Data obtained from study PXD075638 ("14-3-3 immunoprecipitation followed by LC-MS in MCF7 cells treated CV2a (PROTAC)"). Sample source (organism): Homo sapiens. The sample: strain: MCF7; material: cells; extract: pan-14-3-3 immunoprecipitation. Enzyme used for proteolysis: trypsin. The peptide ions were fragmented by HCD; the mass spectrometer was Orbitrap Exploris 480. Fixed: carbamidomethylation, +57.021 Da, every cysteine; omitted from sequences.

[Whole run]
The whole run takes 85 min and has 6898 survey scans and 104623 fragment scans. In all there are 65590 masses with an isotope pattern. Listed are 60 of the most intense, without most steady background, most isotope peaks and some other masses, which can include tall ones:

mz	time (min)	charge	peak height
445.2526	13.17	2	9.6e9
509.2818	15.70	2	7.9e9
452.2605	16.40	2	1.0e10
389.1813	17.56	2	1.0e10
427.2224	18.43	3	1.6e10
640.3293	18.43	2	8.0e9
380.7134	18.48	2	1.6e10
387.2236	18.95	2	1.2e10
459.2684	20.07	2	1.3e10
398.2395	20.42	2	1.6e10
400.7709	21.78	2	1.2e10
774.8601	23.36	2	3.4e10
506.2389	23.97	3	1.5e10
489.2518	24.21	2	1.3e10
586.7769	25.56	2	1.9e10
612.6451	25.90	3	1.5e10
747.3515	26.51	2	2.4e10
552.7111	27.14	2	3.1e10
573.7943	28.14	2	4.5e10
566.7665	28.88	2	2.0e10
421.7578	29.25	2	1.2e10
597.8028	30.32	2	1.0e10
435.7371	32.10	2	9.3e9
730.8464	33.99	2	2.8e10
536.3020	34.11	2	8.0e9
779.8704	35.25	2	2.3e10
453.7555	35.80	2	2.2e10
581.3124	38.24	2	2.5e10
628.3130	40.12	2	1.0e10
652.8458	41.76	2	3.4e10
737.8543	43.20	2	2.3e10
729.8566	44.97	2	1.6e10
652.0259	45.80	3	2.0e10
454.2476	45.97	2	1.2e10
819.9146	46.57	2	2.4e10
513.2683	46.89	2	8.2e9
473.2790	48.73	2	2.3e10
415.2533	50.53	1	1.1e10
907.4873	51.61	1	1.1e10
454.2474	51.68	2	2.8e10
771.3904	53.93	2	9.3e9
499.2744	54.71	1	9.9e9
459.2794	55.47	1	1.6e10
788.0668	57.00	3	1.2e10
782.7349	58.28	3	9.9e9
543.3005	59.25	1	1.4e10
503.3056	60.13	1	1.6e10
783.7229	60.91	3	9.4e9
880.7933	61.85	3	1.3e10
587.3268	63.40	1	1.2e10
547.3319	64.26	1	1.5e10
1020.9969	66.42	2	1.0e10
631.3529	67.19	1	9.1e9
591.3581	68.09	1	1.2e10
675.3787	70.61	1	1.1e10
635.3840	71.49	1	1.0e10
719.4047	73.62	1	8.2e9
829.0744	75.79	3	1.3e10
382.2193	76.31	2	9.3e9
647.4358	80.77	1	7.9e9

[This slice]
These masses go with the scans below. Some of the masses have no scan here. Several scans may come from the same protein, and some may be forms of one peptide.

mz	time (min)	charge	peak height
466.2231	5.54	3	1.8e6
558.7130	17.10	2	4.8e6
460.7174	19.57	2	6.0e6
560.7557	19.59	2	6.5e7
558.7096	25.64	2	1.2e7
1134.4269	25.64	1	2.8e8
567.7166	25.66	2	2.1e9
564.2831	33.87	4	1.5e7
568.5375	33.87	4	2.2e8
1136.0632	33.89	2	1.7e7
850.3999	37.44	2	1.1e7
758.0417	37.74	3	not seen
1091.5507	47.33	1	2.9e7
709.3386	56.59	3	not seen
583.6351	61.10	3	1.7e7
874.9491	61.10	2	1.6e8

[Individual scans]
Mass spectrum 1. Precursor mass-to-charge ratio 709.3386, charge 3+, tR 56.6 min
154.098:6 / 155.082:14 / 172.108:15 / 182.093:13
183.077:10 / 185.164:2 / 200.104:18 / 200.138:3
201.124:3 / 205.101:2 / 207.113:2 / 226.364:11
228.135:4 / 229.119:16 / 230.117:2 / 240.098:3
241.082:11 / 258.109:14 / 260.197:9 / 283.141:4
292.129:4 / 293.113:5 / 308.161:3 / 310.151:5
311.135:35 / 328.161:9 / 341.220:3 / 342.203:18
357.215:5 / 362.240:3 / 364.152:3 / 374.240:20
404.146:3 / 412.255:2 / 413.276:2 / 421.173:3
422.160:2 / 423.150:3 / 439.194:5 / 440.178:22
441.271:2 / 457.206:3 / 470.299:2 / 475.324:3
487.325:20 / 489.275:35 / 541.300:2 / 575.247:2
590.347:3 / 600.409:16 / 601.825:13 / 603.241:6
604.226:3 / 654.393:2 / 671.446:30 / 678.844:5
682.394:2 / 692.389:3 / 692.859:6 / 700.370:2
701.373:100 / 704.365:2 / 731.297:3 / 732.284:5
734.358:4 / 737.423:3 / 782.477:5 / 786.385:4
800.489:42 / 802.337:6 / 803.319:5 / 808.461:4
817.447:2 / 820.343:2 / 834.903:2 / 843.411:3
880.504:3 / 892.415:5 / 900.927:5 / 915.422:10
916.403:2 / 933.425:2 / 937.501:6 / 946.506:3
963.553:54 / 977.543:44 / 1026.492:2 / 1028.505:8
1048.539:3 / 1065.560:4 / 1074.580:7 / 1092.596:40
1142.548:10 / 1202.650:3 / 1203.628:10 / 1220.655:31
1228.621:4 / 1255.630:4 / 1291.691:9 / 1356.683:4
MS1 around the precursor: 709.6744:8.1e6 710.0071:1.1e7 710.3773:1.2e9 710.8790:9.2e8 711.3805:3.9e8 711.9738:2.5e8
Call: [Gln->pyro-Glu]-QTIDNSQGAYQEAFDISKK, probability 90%
Protein: 14-3-3 protein theta (YWHAQ, P27348)
Peak labels: 937.501 (y8) | 900.927 (y16^2) | 678.844 (y12^2) | 892.415 (y16-17^2) | 1356.683 (y12) | 1228.621 (y10) | 734.358 (y13-17^2) | 808.461 (y7) | 786.385 (y14^2) | 1065.560 (y9) | 843.411 (y15^2) | 308.161 (b3-18) | 737.423 (y6) | 1048.539 (y9-17) | 590.347 (y5) | 362.240 (y3) | 475.324 (y4) | 834.903 (y15-17^2)

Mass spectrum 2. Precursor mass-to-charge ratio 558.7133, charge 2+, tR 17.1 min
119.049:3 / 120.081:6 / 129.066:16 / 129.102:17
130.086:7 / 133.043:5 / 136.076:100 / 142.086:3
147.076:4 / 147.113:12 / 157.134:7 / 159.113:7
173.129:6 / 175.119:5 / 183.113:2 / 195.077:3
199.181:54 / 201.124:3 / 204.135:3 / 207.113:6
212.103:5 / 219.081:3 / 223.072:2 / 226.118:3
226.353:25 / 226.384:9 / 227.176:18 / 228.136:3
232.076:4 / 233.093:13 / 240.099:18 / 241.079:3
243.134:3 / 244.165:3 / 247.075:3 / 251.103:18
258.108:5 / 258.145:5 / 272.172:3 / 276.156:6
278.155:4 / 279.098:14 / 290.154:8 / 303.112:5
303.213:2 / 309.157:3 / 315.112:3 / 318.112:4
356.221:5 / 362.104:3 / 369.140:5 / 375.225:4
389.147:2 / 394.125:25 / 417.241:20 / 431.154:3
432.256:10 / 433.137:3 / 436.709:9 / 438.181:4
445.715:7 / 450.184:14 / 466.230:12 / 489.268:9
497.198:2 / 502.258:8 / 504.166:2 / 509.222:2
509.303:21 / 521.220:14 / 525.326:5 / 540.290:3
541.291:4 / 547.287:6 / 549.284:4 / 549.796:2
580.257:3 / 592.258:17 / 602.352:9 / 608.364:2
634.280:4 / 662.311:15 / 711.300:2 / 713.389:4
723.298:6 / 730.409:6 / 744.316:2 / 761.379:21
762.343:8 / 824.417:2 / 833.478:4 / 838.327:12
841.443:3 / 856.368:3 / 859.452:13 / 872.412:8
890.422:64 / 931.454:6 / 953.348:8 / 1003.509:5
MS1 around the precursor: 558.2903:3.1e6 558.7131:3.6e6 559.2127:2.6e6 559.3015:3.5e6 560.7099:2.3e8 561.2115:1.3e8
Call: YDDMAT[Dehydrated]CMK, probability 90%
Protein: 14-3-3 protein theta (YWHAQ, P27348)
Peak labels: 136.076 (Y immonium) | 394.125 (b3) | 251.103 (a2) | 129.102 (y1-18) | 592.258 (y5) | 279.098 (b2) | 521.220 (y4) | 838.327 (y7) | 147.113 (y1) | 953.348 (y8) | 130.086 (y1-17) | 723.298 (y6) | 133.043 (C(cam) immonium) | 278.155 (y2) | 438.181 (y3) | 318.112 (internal DMA) | 315.112 (internal AT[Dehydrated]C) | 433.137 (internal DDMA) | 362.104 (internal DDM)

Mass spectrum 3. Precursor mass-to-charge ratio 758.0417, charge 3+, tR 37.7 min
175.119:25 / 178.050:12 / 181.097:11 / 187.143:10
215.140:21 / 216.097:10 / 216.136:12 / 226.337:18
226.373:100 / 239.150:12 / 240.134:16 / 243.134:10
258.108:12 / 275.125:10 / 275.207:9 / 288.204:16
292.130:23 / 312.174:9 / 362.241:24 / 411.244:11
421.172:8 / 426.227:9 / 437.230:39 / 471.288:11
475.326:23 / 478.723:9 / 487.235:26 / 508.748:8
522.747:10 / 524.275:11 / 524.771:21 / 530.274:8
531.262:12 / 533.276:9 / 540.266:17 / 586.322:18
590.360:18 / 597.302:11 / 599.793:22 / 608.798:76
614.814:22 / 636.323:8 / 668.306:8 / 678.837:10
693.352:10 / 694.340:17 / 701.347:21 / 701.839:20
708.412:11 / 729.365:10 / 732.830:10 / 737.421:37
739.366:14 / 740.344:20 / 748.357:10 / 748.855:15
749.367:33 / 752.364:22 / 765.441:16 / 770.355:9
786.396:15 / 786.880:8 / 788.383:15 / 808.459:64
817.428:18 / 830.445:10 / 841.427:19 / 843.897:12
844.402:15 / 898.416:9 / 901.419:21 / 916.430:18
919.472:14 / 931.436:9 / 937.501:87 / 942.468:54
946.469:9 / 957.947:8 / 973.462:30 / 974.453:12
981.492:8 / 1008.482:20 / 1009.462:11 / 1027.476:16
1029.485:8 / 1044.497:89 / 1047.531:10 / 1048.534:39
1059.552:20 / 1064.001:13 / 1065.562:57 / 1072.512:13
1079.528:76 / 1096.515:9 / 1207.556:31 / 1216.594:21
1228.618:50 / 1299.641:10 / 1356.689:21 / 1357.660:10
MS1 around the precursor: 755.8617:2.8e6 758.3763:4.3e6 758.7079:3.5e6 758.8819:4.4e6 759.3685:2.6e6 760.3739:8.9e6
Compared with scan 1, the neutral mass is about 146.11 Da heavier. Recurring here: that scan's y6, y7, y8, y9, y10, y12, y12^2 and y14^2.
Call: KQTIDN[Deamidated]SQGAYQEAFDISKK, probability 99%
Protein: 14-3-3 protein theta (YWHAQ, P27348)
Peak labels: 1044.497 (b10) | 937.501 (y8) | 808.459 (y7) | 1065.562 (y9) | 1228.618 (y10) | 1048.534 (y9-17) | 737.421 (y6) | 1207.556 (b11) | 973.462 (b9) | 487.235 (b9^2) | 362.241 (y3) | 292.130 (internal YQ) | 475.326 (y4) | 614.814 (y10^2) | 752.364 (p-17^3) | 901.419 (y16^2) | 1356.689 (y12) | 701.347 (b6) | 524.771 (y9-17^2) | 215.140 (internal TI) | 1008.482 (y18^2) | 586.322 (b5) | 916.430 (b8) | 590.360 (y5) | 1027.476 (b10-17) | 240.134 (b2-17) | 844.402 (y15^2 13C) | 786.396 (y14^2) | 788.383 (b7) | 919.472 (y8-18) | 1072.512 (y19^2) | 1064.001 (y19-17^2) | 216.136 (internal SK) | 258.108 (internal QE) | 239.150 (b2-18) | 843.897 (y15^2) | 524.275 (y9-18^2) | 471.288 (b4) | 522.747 (b10^2) | 1047.531 (y9-18) | 1299.641 (y11) | 216.097 (internal SQ) | 187.143 (internal TI-28) | 678.837 (y12^2) | 732.830 (b13^2) | 898.416 (b8-18) | 533.276 (y9^2) | 275.207 (y2) | 770.355 (b7-18) | 478.723 (b9-17^2) | 421.172 (internal YQE) | 957.947 (y17^2) | 668.306 (b12^2)

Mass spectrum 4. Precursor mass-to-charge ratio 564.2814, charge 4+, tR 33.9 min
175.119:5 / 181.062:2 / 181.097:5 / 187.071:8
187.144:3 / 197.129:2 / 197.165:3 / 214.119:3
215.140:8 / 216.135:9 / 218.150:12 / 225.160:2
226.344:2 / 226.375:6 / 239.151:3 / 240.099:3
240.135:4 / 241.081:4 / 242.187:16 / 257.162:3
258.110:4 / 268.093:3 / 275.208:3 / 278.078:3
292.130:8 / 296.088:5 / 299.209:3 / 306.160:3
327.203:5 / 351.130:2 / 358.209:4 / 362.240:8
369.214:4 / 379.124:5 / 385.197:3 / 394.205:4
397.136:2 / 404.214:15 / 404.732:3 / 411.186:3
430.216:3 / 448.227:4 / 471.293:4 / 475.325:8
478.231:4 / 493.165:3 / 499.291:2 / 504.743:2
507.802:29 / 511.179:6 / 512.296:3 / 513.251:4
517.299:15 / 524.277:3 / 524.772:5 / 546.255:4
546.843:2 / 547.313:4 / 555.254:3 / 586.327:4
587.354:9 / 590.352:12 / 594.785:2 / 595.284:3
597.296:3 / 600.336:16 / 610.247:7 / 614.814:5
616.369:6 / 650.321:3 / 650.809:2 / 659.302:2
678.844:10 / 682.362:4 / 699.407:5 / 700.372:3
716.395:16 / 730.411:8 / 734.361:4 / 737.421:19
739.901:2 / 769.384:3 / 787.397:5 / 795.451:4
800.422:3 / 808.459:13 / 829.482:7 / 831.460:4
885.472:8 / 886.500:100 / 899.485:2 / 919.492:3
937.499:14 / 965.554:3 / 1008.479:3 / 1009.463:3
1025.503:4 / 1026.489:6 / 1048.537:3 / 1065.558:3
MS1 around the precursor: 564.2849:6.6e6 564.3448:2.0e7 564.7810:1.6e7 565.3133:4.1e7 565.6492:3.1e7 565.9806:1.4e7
Against scan 3, this peptide measures about 18.01 Da lighter. Shared peaks include scan 3's y4, y5, y6, y7, y8, y9, y10^2 and y12^2. Shifted by that mass, divided by the ion's charge: scan 3's b9^2 to 478.231, b10 to 1026.489, b12^2 to 659.302.
Call: KQTIDNSQ[Ammonia-loss]GAYQEAFDISKK, probability 90%
Protein: 14-3-3 protein theta (YWHAQ, P27348)
Peak labels: 737.421 (y6) | 937.499 (y8) | 808.459 (y7) | 590.352 (y5) | 678.844 (y12^2) | 362.240 (y3) | 292.130 (internal GAY) | 475.325 (y4) | 1026.489 (b10) | 524.772 (y9-17^2) | 787.397 (b7) | 614.814 (y10^2) | 586.327 (b5) | 240.135 (b2-17) | 369.214 (y6^2) | 734.361 (y13^2) | 471.293 (b4) | 682.362 (b6-18) | 394.205 (b7^2) | 358.209 (b3) | 478.231 (b9^2) | 769.384 (b7-18) | 1065.558 (y9) | 524.277 (y9-18^2) | 1048.537 (y9-17) | 275.208 (y2) | 595.284 (b11^2) | 257.162 (b2) | 700.372 (b6) | 404.732 (y7^2) | 385.197 (b7-18^2) | 1008.479 (b10-18) | 240.099 (internal Q[Ammonia-loss]GA) | 239.151 (b2-18) | 919.492 (y8-18) | 1009.463 (b10-17) | 659.302 (b12^2) | 504.743 (b10-18^2)

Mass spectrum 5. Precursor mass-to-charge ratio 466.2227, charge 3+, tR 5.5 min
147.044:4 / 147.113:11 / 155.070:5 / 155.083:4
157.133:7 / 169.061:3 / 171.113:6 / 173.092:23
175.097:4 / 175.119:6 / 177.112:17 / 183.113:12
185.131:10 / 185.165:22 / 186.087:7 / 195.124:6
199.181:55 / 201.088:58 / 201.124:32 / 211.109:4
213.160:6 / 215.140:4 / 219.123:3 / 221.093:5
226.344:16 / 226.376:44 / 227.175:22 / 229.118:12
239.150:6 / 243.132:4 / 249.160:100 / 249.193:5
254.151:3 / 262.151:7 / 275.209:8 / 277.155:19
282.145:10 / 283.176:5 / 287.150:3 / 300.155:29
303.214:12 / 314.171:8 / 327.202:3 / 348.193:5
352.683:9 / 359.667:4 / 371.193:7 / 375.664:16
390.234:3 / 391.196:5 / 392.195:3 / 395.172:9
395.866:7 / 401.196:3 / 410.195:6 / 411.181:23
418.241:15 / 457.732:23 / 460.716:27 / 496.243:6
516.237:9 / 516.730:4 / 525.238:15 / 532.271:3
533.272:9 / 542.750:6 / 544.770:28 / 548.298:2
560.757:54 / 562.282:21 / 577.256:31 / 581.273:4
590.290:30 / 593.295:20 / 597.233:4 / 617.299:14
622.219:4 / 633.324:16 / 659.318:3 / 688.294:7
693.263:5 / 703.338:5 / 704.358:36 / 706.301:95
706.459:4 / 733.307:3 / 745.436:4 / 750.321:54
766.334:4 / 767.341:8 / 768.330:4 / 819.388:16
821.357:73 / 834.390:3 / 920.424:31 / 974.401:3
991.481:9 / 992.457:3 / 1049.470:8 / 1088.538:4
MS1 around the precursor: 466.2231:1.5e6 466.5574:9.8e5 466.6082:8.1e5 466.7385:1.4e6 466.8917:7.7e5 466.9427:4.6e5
Call: YLAEVACGDDRK, probability 99%
Protein: 14-3-3 protein theta (YWHAQ, P27348)
Peak labels: 249.160 (a2) | 821.357 (y7) | 750.321 (y6) | 560.757 (y10^2) | 920.424 (y8) | 590.290 (y5) | 300.155 (internal AEV) | 460.716 (y8^2) | 411.181 (y7^2) | 277.155 (b2) | 375.664 (y6^2) | 525.238 (y9^2) | 418.241 (y3) | 617.299 (y11^2) | 303.214 (y2) | 147.113 (y1) | 282.145 (internal AEV-18) | 516.237 (y4-17) | 533.272 (y4) | 314.171 (internal LAE) | 1049.470 (y9) | 371.193 (internal AEVA) | 348.193 (b3) | 516.730 (y9-17^2)

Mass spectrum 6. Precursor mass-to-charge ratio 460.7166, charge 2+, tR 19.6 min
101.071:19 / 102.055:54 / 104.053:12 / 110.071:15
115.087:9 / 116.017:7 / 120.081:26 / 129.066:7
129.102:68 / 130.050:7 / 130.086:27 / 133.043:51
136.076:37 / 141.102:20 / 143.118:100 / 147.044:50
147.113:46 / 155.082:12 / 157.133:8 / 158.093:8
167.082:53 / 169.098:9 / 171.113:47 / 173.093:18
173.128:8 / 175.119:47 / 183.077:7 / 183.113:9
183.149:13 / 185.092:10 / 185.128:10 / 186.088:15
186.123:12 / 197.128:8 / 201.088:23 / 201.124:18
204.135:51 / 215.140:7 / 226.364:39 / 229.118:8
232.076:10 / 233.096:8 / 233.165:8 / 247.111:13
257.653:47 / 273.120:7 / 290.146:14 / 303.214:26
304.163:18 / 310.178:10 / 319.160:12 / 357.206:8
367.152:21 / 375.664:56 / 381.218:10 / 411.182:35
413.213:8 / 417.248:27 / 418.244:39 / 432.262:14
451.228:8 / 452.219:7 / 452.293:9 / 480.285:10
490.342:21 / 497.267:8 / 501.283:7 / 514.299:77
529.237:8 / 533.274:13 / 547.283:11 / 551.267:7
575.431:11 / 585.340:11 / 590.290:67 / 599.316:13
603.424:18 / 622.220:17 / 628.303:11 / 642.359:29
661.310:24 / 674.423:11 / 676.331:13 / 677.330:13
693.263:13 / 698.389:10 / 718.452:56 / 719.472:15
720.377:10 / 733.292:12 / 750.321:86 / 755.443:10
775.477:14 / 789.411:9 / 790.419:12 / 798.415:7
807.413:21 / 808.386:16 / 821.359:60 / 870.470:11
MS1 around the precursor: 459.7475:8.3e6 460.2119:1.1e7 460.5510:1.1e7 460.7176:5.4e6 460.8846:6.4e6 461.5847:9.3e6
Against scan 5, this peptide measures about 476.23 Da lighter. Recurring here: that scan's y2, y3, y4, y5, y6, y6^2, y7 and y7^2.
Call: VACGDDRK, probability 99%
Protein: 14-3-3 protein theta (YWHAQ, P27348)
Peak labels: 143.118 (a2) | 750.321 (y6) | 129.102 (y1-18) | 590.290 (y5) | 821.359 (y7) | 375.664 (y6^2) | 133.043 (C(cam) immonium) | 171.113 (b2) | 147.113 (y1) | 418.244 (y3) | 411.182 (y7^2) | 130.086 (y1-17) | 303.214 (y2) | 367.152 (y6-17^2) | 533.274 (y4) | 733.292 (y6-17)

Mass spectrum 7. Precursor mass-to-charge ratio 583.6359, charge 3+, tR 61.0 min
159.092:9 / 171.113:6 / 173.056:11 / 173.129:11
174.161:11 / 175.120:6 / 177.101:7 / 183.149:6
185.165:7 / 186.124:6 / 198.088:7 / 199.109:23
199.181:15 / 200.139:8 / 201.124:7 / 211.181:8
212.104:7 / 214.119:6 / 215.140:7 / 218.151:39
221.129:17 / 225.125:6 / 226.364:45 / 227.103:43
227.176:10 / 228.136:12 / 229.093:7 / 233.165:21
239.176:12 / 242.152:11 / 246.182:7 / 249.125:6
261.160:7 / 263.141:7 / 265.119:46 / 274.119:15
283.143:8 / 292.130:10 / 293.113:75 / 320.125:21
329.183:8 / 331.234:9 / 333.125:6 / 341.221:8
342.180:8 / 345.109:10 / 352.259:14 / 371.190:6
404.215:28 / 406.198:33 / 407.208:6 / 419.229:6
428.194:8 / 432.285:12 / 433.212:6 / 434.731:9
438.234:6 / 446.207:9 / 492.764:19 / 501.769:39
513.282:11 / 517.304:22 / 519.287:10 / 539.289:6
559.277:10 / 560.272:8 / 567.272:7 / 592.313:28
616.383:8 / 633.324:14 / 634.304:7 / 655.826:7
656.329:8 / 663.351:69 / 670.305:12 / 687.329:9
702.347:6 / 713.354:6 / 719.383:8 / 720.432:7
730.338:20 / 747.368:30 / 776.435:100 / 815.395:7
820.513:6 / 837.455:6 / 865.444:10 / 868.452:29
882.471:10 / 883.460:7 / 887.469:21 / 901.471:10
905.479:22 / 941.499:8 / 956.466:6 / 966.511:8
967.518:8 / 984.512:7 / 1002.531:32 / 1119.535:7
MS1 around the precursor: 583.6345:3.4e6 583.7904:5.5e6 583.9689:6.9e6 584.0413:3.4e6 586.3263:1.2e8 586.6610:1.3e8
Call: YEILNNPELACTLAK, probability 99%
Protein: 14-3-3 protein theta (YWHAQ, P27348)
Peak labels: 776.435 (y7) | 293.113 (b2) | 663.351 (y6) | 265.119 (a2) | 227.103 (internal PE) | 218.151 (y2) | 501.769 (y9^2) | 406.198 (b3) | 1002.531 (y9) | 747.368 (b6) | 592.313 (y5) | 199.109 (internal PE-28) | 905.479 (y8) | 887.469 (y8-18) | 730.338 (b6-17) | 492.764 (y9-18^2) | 199.181 (internal IL-28) | 633.324 (b5) | 228.136 (internal LN) | 432.285 (y4) | 519.287 (b4) | 227.176 (internal IL) | 446.207 (internal LACT) | 331.234 (y3) | 341.221 (internal ILN) | 342.180 (internal LNN) | 200.139 (y2-18) | 212.104 (internal NP) | 201.124 (y2-17) | 984.512 (y9-18) | 229.093 (internal NN) | 215.140 (internal TL) | 333.125 (internal ACT)

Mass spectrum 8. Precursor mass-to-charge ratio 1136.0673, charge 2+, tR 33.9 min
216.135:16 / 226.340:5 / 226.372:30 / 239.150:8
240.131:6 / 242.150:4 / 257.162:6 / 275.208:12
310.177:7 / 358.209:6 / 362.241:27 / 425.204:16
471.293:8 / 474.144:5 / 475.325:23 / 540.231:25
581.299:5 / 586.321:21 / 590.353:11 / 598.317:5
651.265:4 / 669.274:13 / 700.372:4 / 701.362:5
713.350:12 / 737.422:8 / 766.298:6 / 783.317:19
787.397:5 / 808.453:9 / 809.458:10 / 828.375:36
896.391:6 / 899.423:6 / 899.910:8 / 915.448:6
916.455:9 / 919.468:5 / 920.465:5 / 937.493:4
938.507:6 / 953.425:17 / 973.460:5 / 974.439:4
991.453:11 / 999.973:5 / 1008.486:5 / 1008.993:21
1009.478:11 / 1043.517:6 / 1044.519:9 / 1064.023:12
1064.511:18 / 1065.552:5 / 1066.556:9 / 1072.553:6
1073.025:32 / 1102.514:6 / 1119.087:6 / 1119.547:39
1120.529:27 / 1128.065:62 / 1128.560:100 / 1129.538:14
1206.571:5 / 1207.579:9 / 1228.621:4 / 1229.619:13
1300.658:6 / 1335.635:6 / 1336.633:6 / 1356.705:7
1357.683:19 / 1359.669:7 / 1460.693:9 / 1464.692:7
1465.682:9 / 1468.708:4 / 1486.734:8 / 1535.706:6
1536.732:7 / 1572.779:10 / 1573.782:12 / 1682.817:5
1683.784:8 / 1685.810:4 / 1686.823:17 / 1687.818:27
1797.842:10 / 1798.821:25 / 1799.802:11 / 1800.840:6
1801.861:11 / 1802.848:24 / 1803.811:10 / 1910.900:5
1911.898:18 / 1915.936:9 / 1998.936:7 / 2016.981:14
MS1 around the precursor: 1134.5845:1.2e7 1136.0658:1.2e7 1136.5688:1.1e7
Relative to scan 3, this peptide measures about 0.98 Da lighter. Shared peaks include that scan's y3, y4, y5, y6, y7, y8, y9 and y10. Moved by the same mass: that scan's b6 to 700.372, b7 to 787.397, b8 to 915.448, b10 to 1043.517, b11 to 1206.571.
Call: KQTIDNSQGAYQEAFDISKK, probability 99%
Protein: 14-3-3 protein theta (YWHAQ, P27348)
Peak labels: 362.241 (y3) | 475.325 (y4) | 586.321 (b5) | 275.208 (y2) | 590.353 (y5) | 808.453 (y7) | 239.150 (b2-18) | 737.422 (y6) | 471.293 (b4) | 257.162 (b2) | 240.131 (b2-17) | 358.209 (b3) | 1043.517 (b10) | 1800.840 (y16) | 915.448 (b8) | 920.465 (y8-17) | 1065.552 (y9) | 1206.571 (b11) | 787.397 (b7) | 1228.621 (y10) | 700.372 (b6) | 937.493 (y8) | 1685.810 (y15)

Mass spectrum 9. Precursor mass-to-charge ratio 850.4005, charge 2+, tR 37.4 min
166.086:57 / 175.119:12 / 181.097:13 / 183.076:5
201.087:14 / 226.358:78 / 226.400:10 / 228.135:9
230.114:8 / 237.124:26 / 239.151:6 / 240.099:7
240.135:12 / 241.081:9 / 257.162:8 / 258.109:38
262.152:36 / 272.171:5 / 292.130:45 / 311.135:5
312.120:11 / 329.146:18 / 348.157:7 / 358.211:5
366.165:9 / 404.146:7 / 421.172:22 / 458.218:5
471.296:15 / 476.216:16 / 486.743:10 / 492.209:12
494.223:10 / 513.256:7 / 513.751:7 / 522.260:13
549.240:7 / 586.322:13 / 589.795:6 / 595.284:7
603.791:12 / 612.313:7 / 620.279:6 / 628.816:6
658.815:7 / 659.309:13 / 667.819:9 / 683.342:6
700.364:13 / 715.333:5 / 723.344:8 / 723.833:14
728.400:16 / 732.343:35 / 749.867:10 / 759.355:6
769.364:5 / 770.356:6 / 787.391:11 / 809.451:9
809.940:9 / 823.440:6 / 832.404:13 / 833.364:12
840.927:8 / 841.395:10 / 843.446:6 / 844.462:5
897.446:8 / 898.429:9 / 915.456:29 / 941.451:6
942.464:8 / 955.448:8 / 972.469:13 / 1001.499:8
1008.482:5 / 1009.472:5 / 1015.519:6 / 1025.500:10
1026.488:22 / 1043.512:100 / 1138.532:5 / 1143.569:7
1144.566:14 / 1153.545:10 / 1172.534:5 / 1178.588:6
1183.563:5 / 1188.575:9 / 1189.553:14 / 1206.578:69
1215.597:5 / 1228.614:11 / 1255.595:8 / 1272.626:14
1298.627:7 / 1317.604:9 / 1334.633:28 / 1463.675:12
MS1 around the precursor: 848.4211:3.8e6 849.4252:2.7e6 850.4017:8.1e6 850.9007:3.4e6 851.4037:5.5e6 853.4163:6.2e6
Against scan 8, this peptide measures about 571.33 Da lighter. The peaks in common include scan 8's b3, b4, b5, b6, b7, b8, b10 and b11. Shifted by that mass: that scan's y6 to 166.086 (y1 here), y7 to 237.124 (y2 here), y8 to 366.165 (y3 here), y9 to 494.223 (y4 here).
Call: KQTIDNSQGAYQEAF, probability 99%
Protein: 14-3-3 protein theta (YWHAQ, P27348)
Peak labels: 1043.512 (b10) | 1206.578 (b11) | 166.086 (y1) | 292.130 (internal YQ) | 258.109 (internal QE) | 732.343 (b13^2) | 915.456 (b8) | 1334.633 (b12) | 237.124 (y2) | 1026.488 (b10-17) | 421.172 (internal YQE) | 329.146 (internal QEA) | 476.216 (y4-18) | 471.296 (b4) | 723.833 (b13-17^2) | 1189.553 (b11-17) | 201.087 (internal EA) | 700.364 (b6) | 659.309 (b12-17^2) | 972.469 (b9) | 586.322 (b5) | 522.260 (b10^2) | 492.209 (internal AYQE) | 1463.675 (b13) | 603.791 (b11^2) | 240.135 (b2-17) | 787.391 (b7) | 1025.500 (b10-18) | 494.223 (y4) | 486.743 (b9^2) | 841.395 (p-18^2) | 366.165 (y3) | 1317.604 (b12-17) | 667.819 (b12^2) | 1188.575 (b11-18) | 898.429 (b8-17) | 897.446 (b8-18) | 230.114 (internal QT) | 723.344 (b13-18^2) | 257.162 (b2) | 955.448 (b9-17) | 658.815 (b12-18^2) | 348.157 (y3-18) | 513.256 (b10-18^2) | 240.099 (internal QE-18) | 595.284 (b11-17^2) | 513.751 (b10-17^2) | 1178.588 (a11) | 759.355 (b14-17^2) | 683.342 (b6-17) | 239.151 (b2-18) | 1015.519 (a10) | 183.076 (internal EA-18) | 311.135 (internal QEA-18) | 358.211 (b3)

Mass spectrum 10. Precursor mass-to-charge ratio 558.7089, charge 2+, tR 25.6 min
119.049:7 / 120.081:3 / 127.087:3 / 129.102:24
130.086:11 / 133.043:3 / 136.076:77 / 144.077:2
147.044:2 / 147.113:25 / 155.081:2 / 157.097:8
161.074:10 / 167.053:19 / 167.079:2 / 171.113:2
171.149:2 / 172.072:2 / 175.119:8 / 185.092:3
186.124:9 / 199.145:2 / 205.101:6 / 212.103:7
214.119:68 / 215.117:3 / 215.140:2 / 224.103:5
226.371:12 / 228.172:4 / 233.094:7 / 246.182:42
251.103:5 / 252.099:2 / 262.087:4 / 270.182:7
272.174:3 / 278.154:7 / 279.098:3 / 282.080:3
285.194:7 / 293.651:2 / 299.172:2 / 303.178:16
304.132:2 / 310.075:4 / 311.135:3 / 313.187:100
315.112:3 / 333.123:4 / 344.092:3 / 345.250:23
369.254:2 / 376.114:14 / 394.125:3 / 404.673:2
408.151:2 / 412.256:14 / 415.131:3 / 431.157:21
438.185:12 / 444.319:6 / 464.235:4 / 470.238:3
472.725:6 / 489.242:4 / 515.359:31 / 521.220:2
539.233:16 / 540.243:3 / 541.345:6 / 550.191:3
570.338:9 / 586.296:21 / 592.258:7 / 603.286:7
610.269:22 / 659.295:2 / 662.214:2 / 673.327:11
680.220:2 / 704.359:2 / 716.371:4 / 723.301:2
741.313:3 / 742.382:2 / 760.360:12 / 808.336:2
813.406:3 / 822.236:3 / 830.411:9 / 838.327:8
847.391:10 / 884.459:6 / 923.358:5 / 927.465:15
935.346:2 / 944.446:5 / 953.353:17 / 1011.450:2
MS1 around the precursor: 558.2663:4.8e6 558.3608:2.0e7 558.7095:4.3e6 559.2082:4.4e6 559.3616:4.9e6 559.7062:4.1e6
Same precursor as scan 2, but 9 min later. A modification may sit on another residue here, which would move the fragments between the two sites. The peaks in common include scan 2's b2, y1, y2, y3, y7 and y8.
Call: YDD[Dehydrated]MATCMK, probability 85%; something else, probability 15%
Protein: 14-3-3 protein theta (YWHAQ, P27348)
Peak labels: 136.076 (Y immonium) | 147.113 (y1) | 129.102 (y1-18) | 610.269 (y5) | 953.353 (y8) | 539.233 (y4) | 376.114 (b3) | 438.185 (y3) | 130.086 (y1-17) | 838.327 (y7) | 278.154 (y2) | 592.258 (y5-18) | 251.103 (a2) | 333.123 (internal ATC) | 315.112 (internal ATC-18) | 279.098 (b2) | 344.092 (internal DD[Dehydrated]M) | 133.043 (C(cam) immonium) | 741.313 (y6) | 415.131 (internal DD[Dehydrated]MA) | 723.301 (y6-18) | 935.346 (y8-18) | 521.220 (y4-18) | 304.132 (internal MAT)

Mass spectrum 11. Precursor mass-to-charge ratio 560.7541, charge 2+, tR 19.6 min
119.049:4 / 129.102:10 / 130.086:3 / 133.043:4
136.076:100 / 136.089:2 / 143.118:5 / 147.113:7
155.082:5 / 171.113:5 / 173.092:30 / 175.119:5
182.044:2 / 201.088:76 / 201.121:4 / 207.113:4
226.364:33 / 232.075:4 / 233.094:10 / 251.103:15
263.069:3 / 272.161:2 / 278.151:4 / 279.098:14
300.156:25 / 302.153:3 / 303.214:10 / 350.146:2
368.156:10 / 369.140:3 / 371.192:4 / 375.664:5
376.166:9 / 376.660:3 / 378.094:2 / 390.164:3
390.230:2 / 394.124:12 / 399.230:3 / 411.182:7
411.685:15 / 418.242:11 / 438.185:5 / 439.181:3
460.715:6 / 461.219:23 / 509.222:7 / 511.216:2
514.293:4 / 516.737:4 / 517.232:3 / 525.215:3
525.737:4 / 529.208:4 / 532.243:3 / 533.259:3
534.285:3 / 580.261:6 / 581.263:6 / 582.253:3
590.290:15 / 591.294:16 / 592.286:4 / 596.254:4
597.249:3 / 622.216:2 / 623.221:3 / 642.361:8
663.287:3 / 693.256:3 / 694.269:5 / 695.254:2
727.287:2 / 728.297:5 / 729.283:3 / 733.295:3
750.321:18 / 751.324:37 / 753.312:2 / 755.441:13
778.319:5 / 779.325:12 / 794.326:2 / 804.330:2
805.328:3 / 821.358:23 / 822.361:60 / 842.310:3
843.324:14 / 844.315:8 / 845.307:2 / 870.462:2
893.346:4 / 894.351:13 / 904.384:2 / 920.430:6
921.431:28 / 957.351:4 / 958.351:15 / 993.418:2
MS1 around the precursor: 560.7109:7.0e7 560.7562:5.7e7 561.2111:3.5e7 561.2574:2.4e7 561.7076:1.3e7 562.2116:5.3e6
Compared with scan 6, this peptide measures about 200.07 Da heavier. The two peak together, so the shorter may have broken off the longer in the ion source. The peaks in common include that scan's y1, y2, y3, y5, y6, y6^2, y7 and y7^2. Shifted by that mass: that scan's b2 to 371.192 (b4 here).
Call: AEVACGDDRK, probability 99%
Protein: 14-3-3 protein theta (YWHAQ, P27348)
Peak labels: 201.088 (b2) | 173.092 (a2) | 300.156 (b3) | 821.358 (y7) | 750.321 (y6) | 590.290 (y5) | 418.242 (y3) | 303.214 (y2) | 129.102 (y1-18) | 411.182 (y7^2) | 147.113 (y1) | 920.430 (y8) | 460.715 (y8^2) | 375.664 (y6^2) | 371.192 (b4) | 133.043 (C(cam) immonium) | 130.086 (y1-17) | 733.295 (y6-17) | 804.330 (y7-17) | 272.161 (a3)

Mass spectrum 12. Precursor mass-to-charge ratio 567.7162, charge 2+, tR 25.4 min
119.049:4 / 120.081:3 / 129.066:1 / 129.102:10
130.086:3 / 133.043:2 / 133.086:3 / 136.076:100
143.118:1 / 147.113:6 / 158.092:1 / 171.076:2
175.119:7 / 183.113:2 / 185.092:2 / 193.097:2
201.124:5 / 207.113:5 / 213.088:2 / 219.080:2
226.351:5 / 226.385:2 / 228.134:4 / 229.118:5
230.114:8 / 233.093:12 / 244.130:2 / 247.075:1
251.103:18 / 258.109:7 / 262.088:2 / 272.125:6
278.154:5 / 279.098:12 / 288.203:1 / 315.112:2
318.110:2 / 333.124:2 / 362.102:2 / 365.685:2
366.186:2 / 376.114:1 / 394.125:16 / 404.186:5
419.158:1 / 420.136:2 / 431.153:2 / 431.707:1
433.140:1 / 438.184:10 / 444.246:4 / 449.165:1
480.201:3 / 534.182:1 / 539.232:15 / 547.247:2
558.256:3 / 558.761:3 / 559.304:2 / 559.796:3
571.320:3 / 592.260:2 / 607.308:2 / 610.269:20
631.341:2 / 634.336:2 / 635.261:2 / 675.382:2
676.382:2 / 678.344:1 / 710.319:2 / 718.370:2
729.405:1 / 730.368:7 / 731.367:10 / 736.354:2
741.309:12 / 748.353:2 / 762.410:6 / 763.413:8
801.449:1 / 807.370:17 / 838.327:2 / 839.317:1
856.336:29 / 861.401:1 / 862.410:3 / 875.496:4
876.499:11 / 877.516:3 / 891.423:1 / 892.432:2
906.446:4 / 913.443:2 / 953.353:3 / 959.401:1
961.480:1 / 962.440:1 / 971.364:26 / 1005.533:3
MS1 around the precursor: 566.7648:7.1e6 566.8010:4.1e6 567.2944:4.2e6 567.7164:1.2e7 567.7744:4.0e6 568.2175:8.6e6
Compared with scan 2, the neutral mass is about 18.01 Da heavier. Recurring here: that scan's b2, b3, y1, y2 and y3. Shifted by that mass: that scan's y4 to 539.232, y5 to 610.269, y6 to 741.309, y7 to 856.336, y8 to 971.364.
Call: YDDMATCMK, probability 99%
Protein: 14-3-3 protein theta (YWHAQ, P27348)
Peak labels: 136.076 (Y immonium) | 856.336 (y7) | 971.364 (y8) | 610.269 (y5) | 251.103 (a2) | 394.125 (b3) | 539.232 (y4) | 741.309 (y6) | 279.098 (b2) | 438.184 (y3) | 129.102 (y1-18) | 147.113 (y1) | 278.154 (y2) | 953.353 (y8-18) | 130.086 (y1-17) | 262.088 (internal TC) | 592.260 (y5-18) | 333.124 (internal ATC) | 838.327 (y7-18) | 133.043 (C(cam) immonium) | 315.112 (internal ATC-18) | 219.080 (internal DM-28) | 362.102 (internal DDM) | 318.110 (internal DMA) | 433.140 (internal DDMA) | 247.075 (internal DM) | 419.158 (internal DMAT) | 839.317 (y7-17) | 376.114 (b3-18)

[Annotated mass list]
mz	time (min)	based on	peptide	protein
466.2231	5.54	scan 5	YLAEVACGDDRK	YWHAQ
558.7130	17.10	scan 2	YDDMAT[Dehydrated]CMK	YWHAQ
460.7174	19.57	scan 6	VACGDDRK	YWHAQ
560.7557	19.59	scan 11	AEVACGDDRK	YWHAQ
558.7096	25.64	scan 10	YDD[Dehydrated]MATCMK	YWHAQ
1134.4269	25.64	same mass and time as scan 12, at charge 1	YDDMATCMK	YWHAQ
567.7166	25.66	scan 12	YDDMATCMK	YWHAQ
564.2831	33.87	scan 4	KQTIDNSQ[Ammonia-loss]GAYQEAFDISKK	YWHAQ
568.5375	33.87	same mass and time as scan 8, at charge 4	KQTIDNSQGAYQEAFDISKK	YWHAQ
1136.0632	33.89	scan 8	KQTIDNSQGAYQEAFDISKK	YWHAQ
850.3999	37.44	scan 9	KQTIDNSQGAYQEAF	YWHAQ
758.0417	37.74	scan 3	KQTIDN[Deamidated]SQGAYQEAFDISKK	YWHAQ
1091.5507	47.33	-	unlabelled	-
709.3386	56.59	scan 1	[Gln->pyro-Glu]-QTIDNSQGAYQEAFDISKK	YWHAQ
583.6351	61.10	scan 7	YEILNNPELACTLAK	YWHAQ
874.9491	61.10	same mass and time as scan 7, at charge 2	YEILNNPELACTLAK	YWHAQ

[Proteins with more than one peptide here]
- Scans 1, 2, 3, 4, 5, 6, 7, 8, 9, 10, 11 and 12: 8 peptides of 14-3-3 protein theta (YWHAQ, P27348). These scans cover residues 19-27, 128-158 and 179-193 of its 245 residues.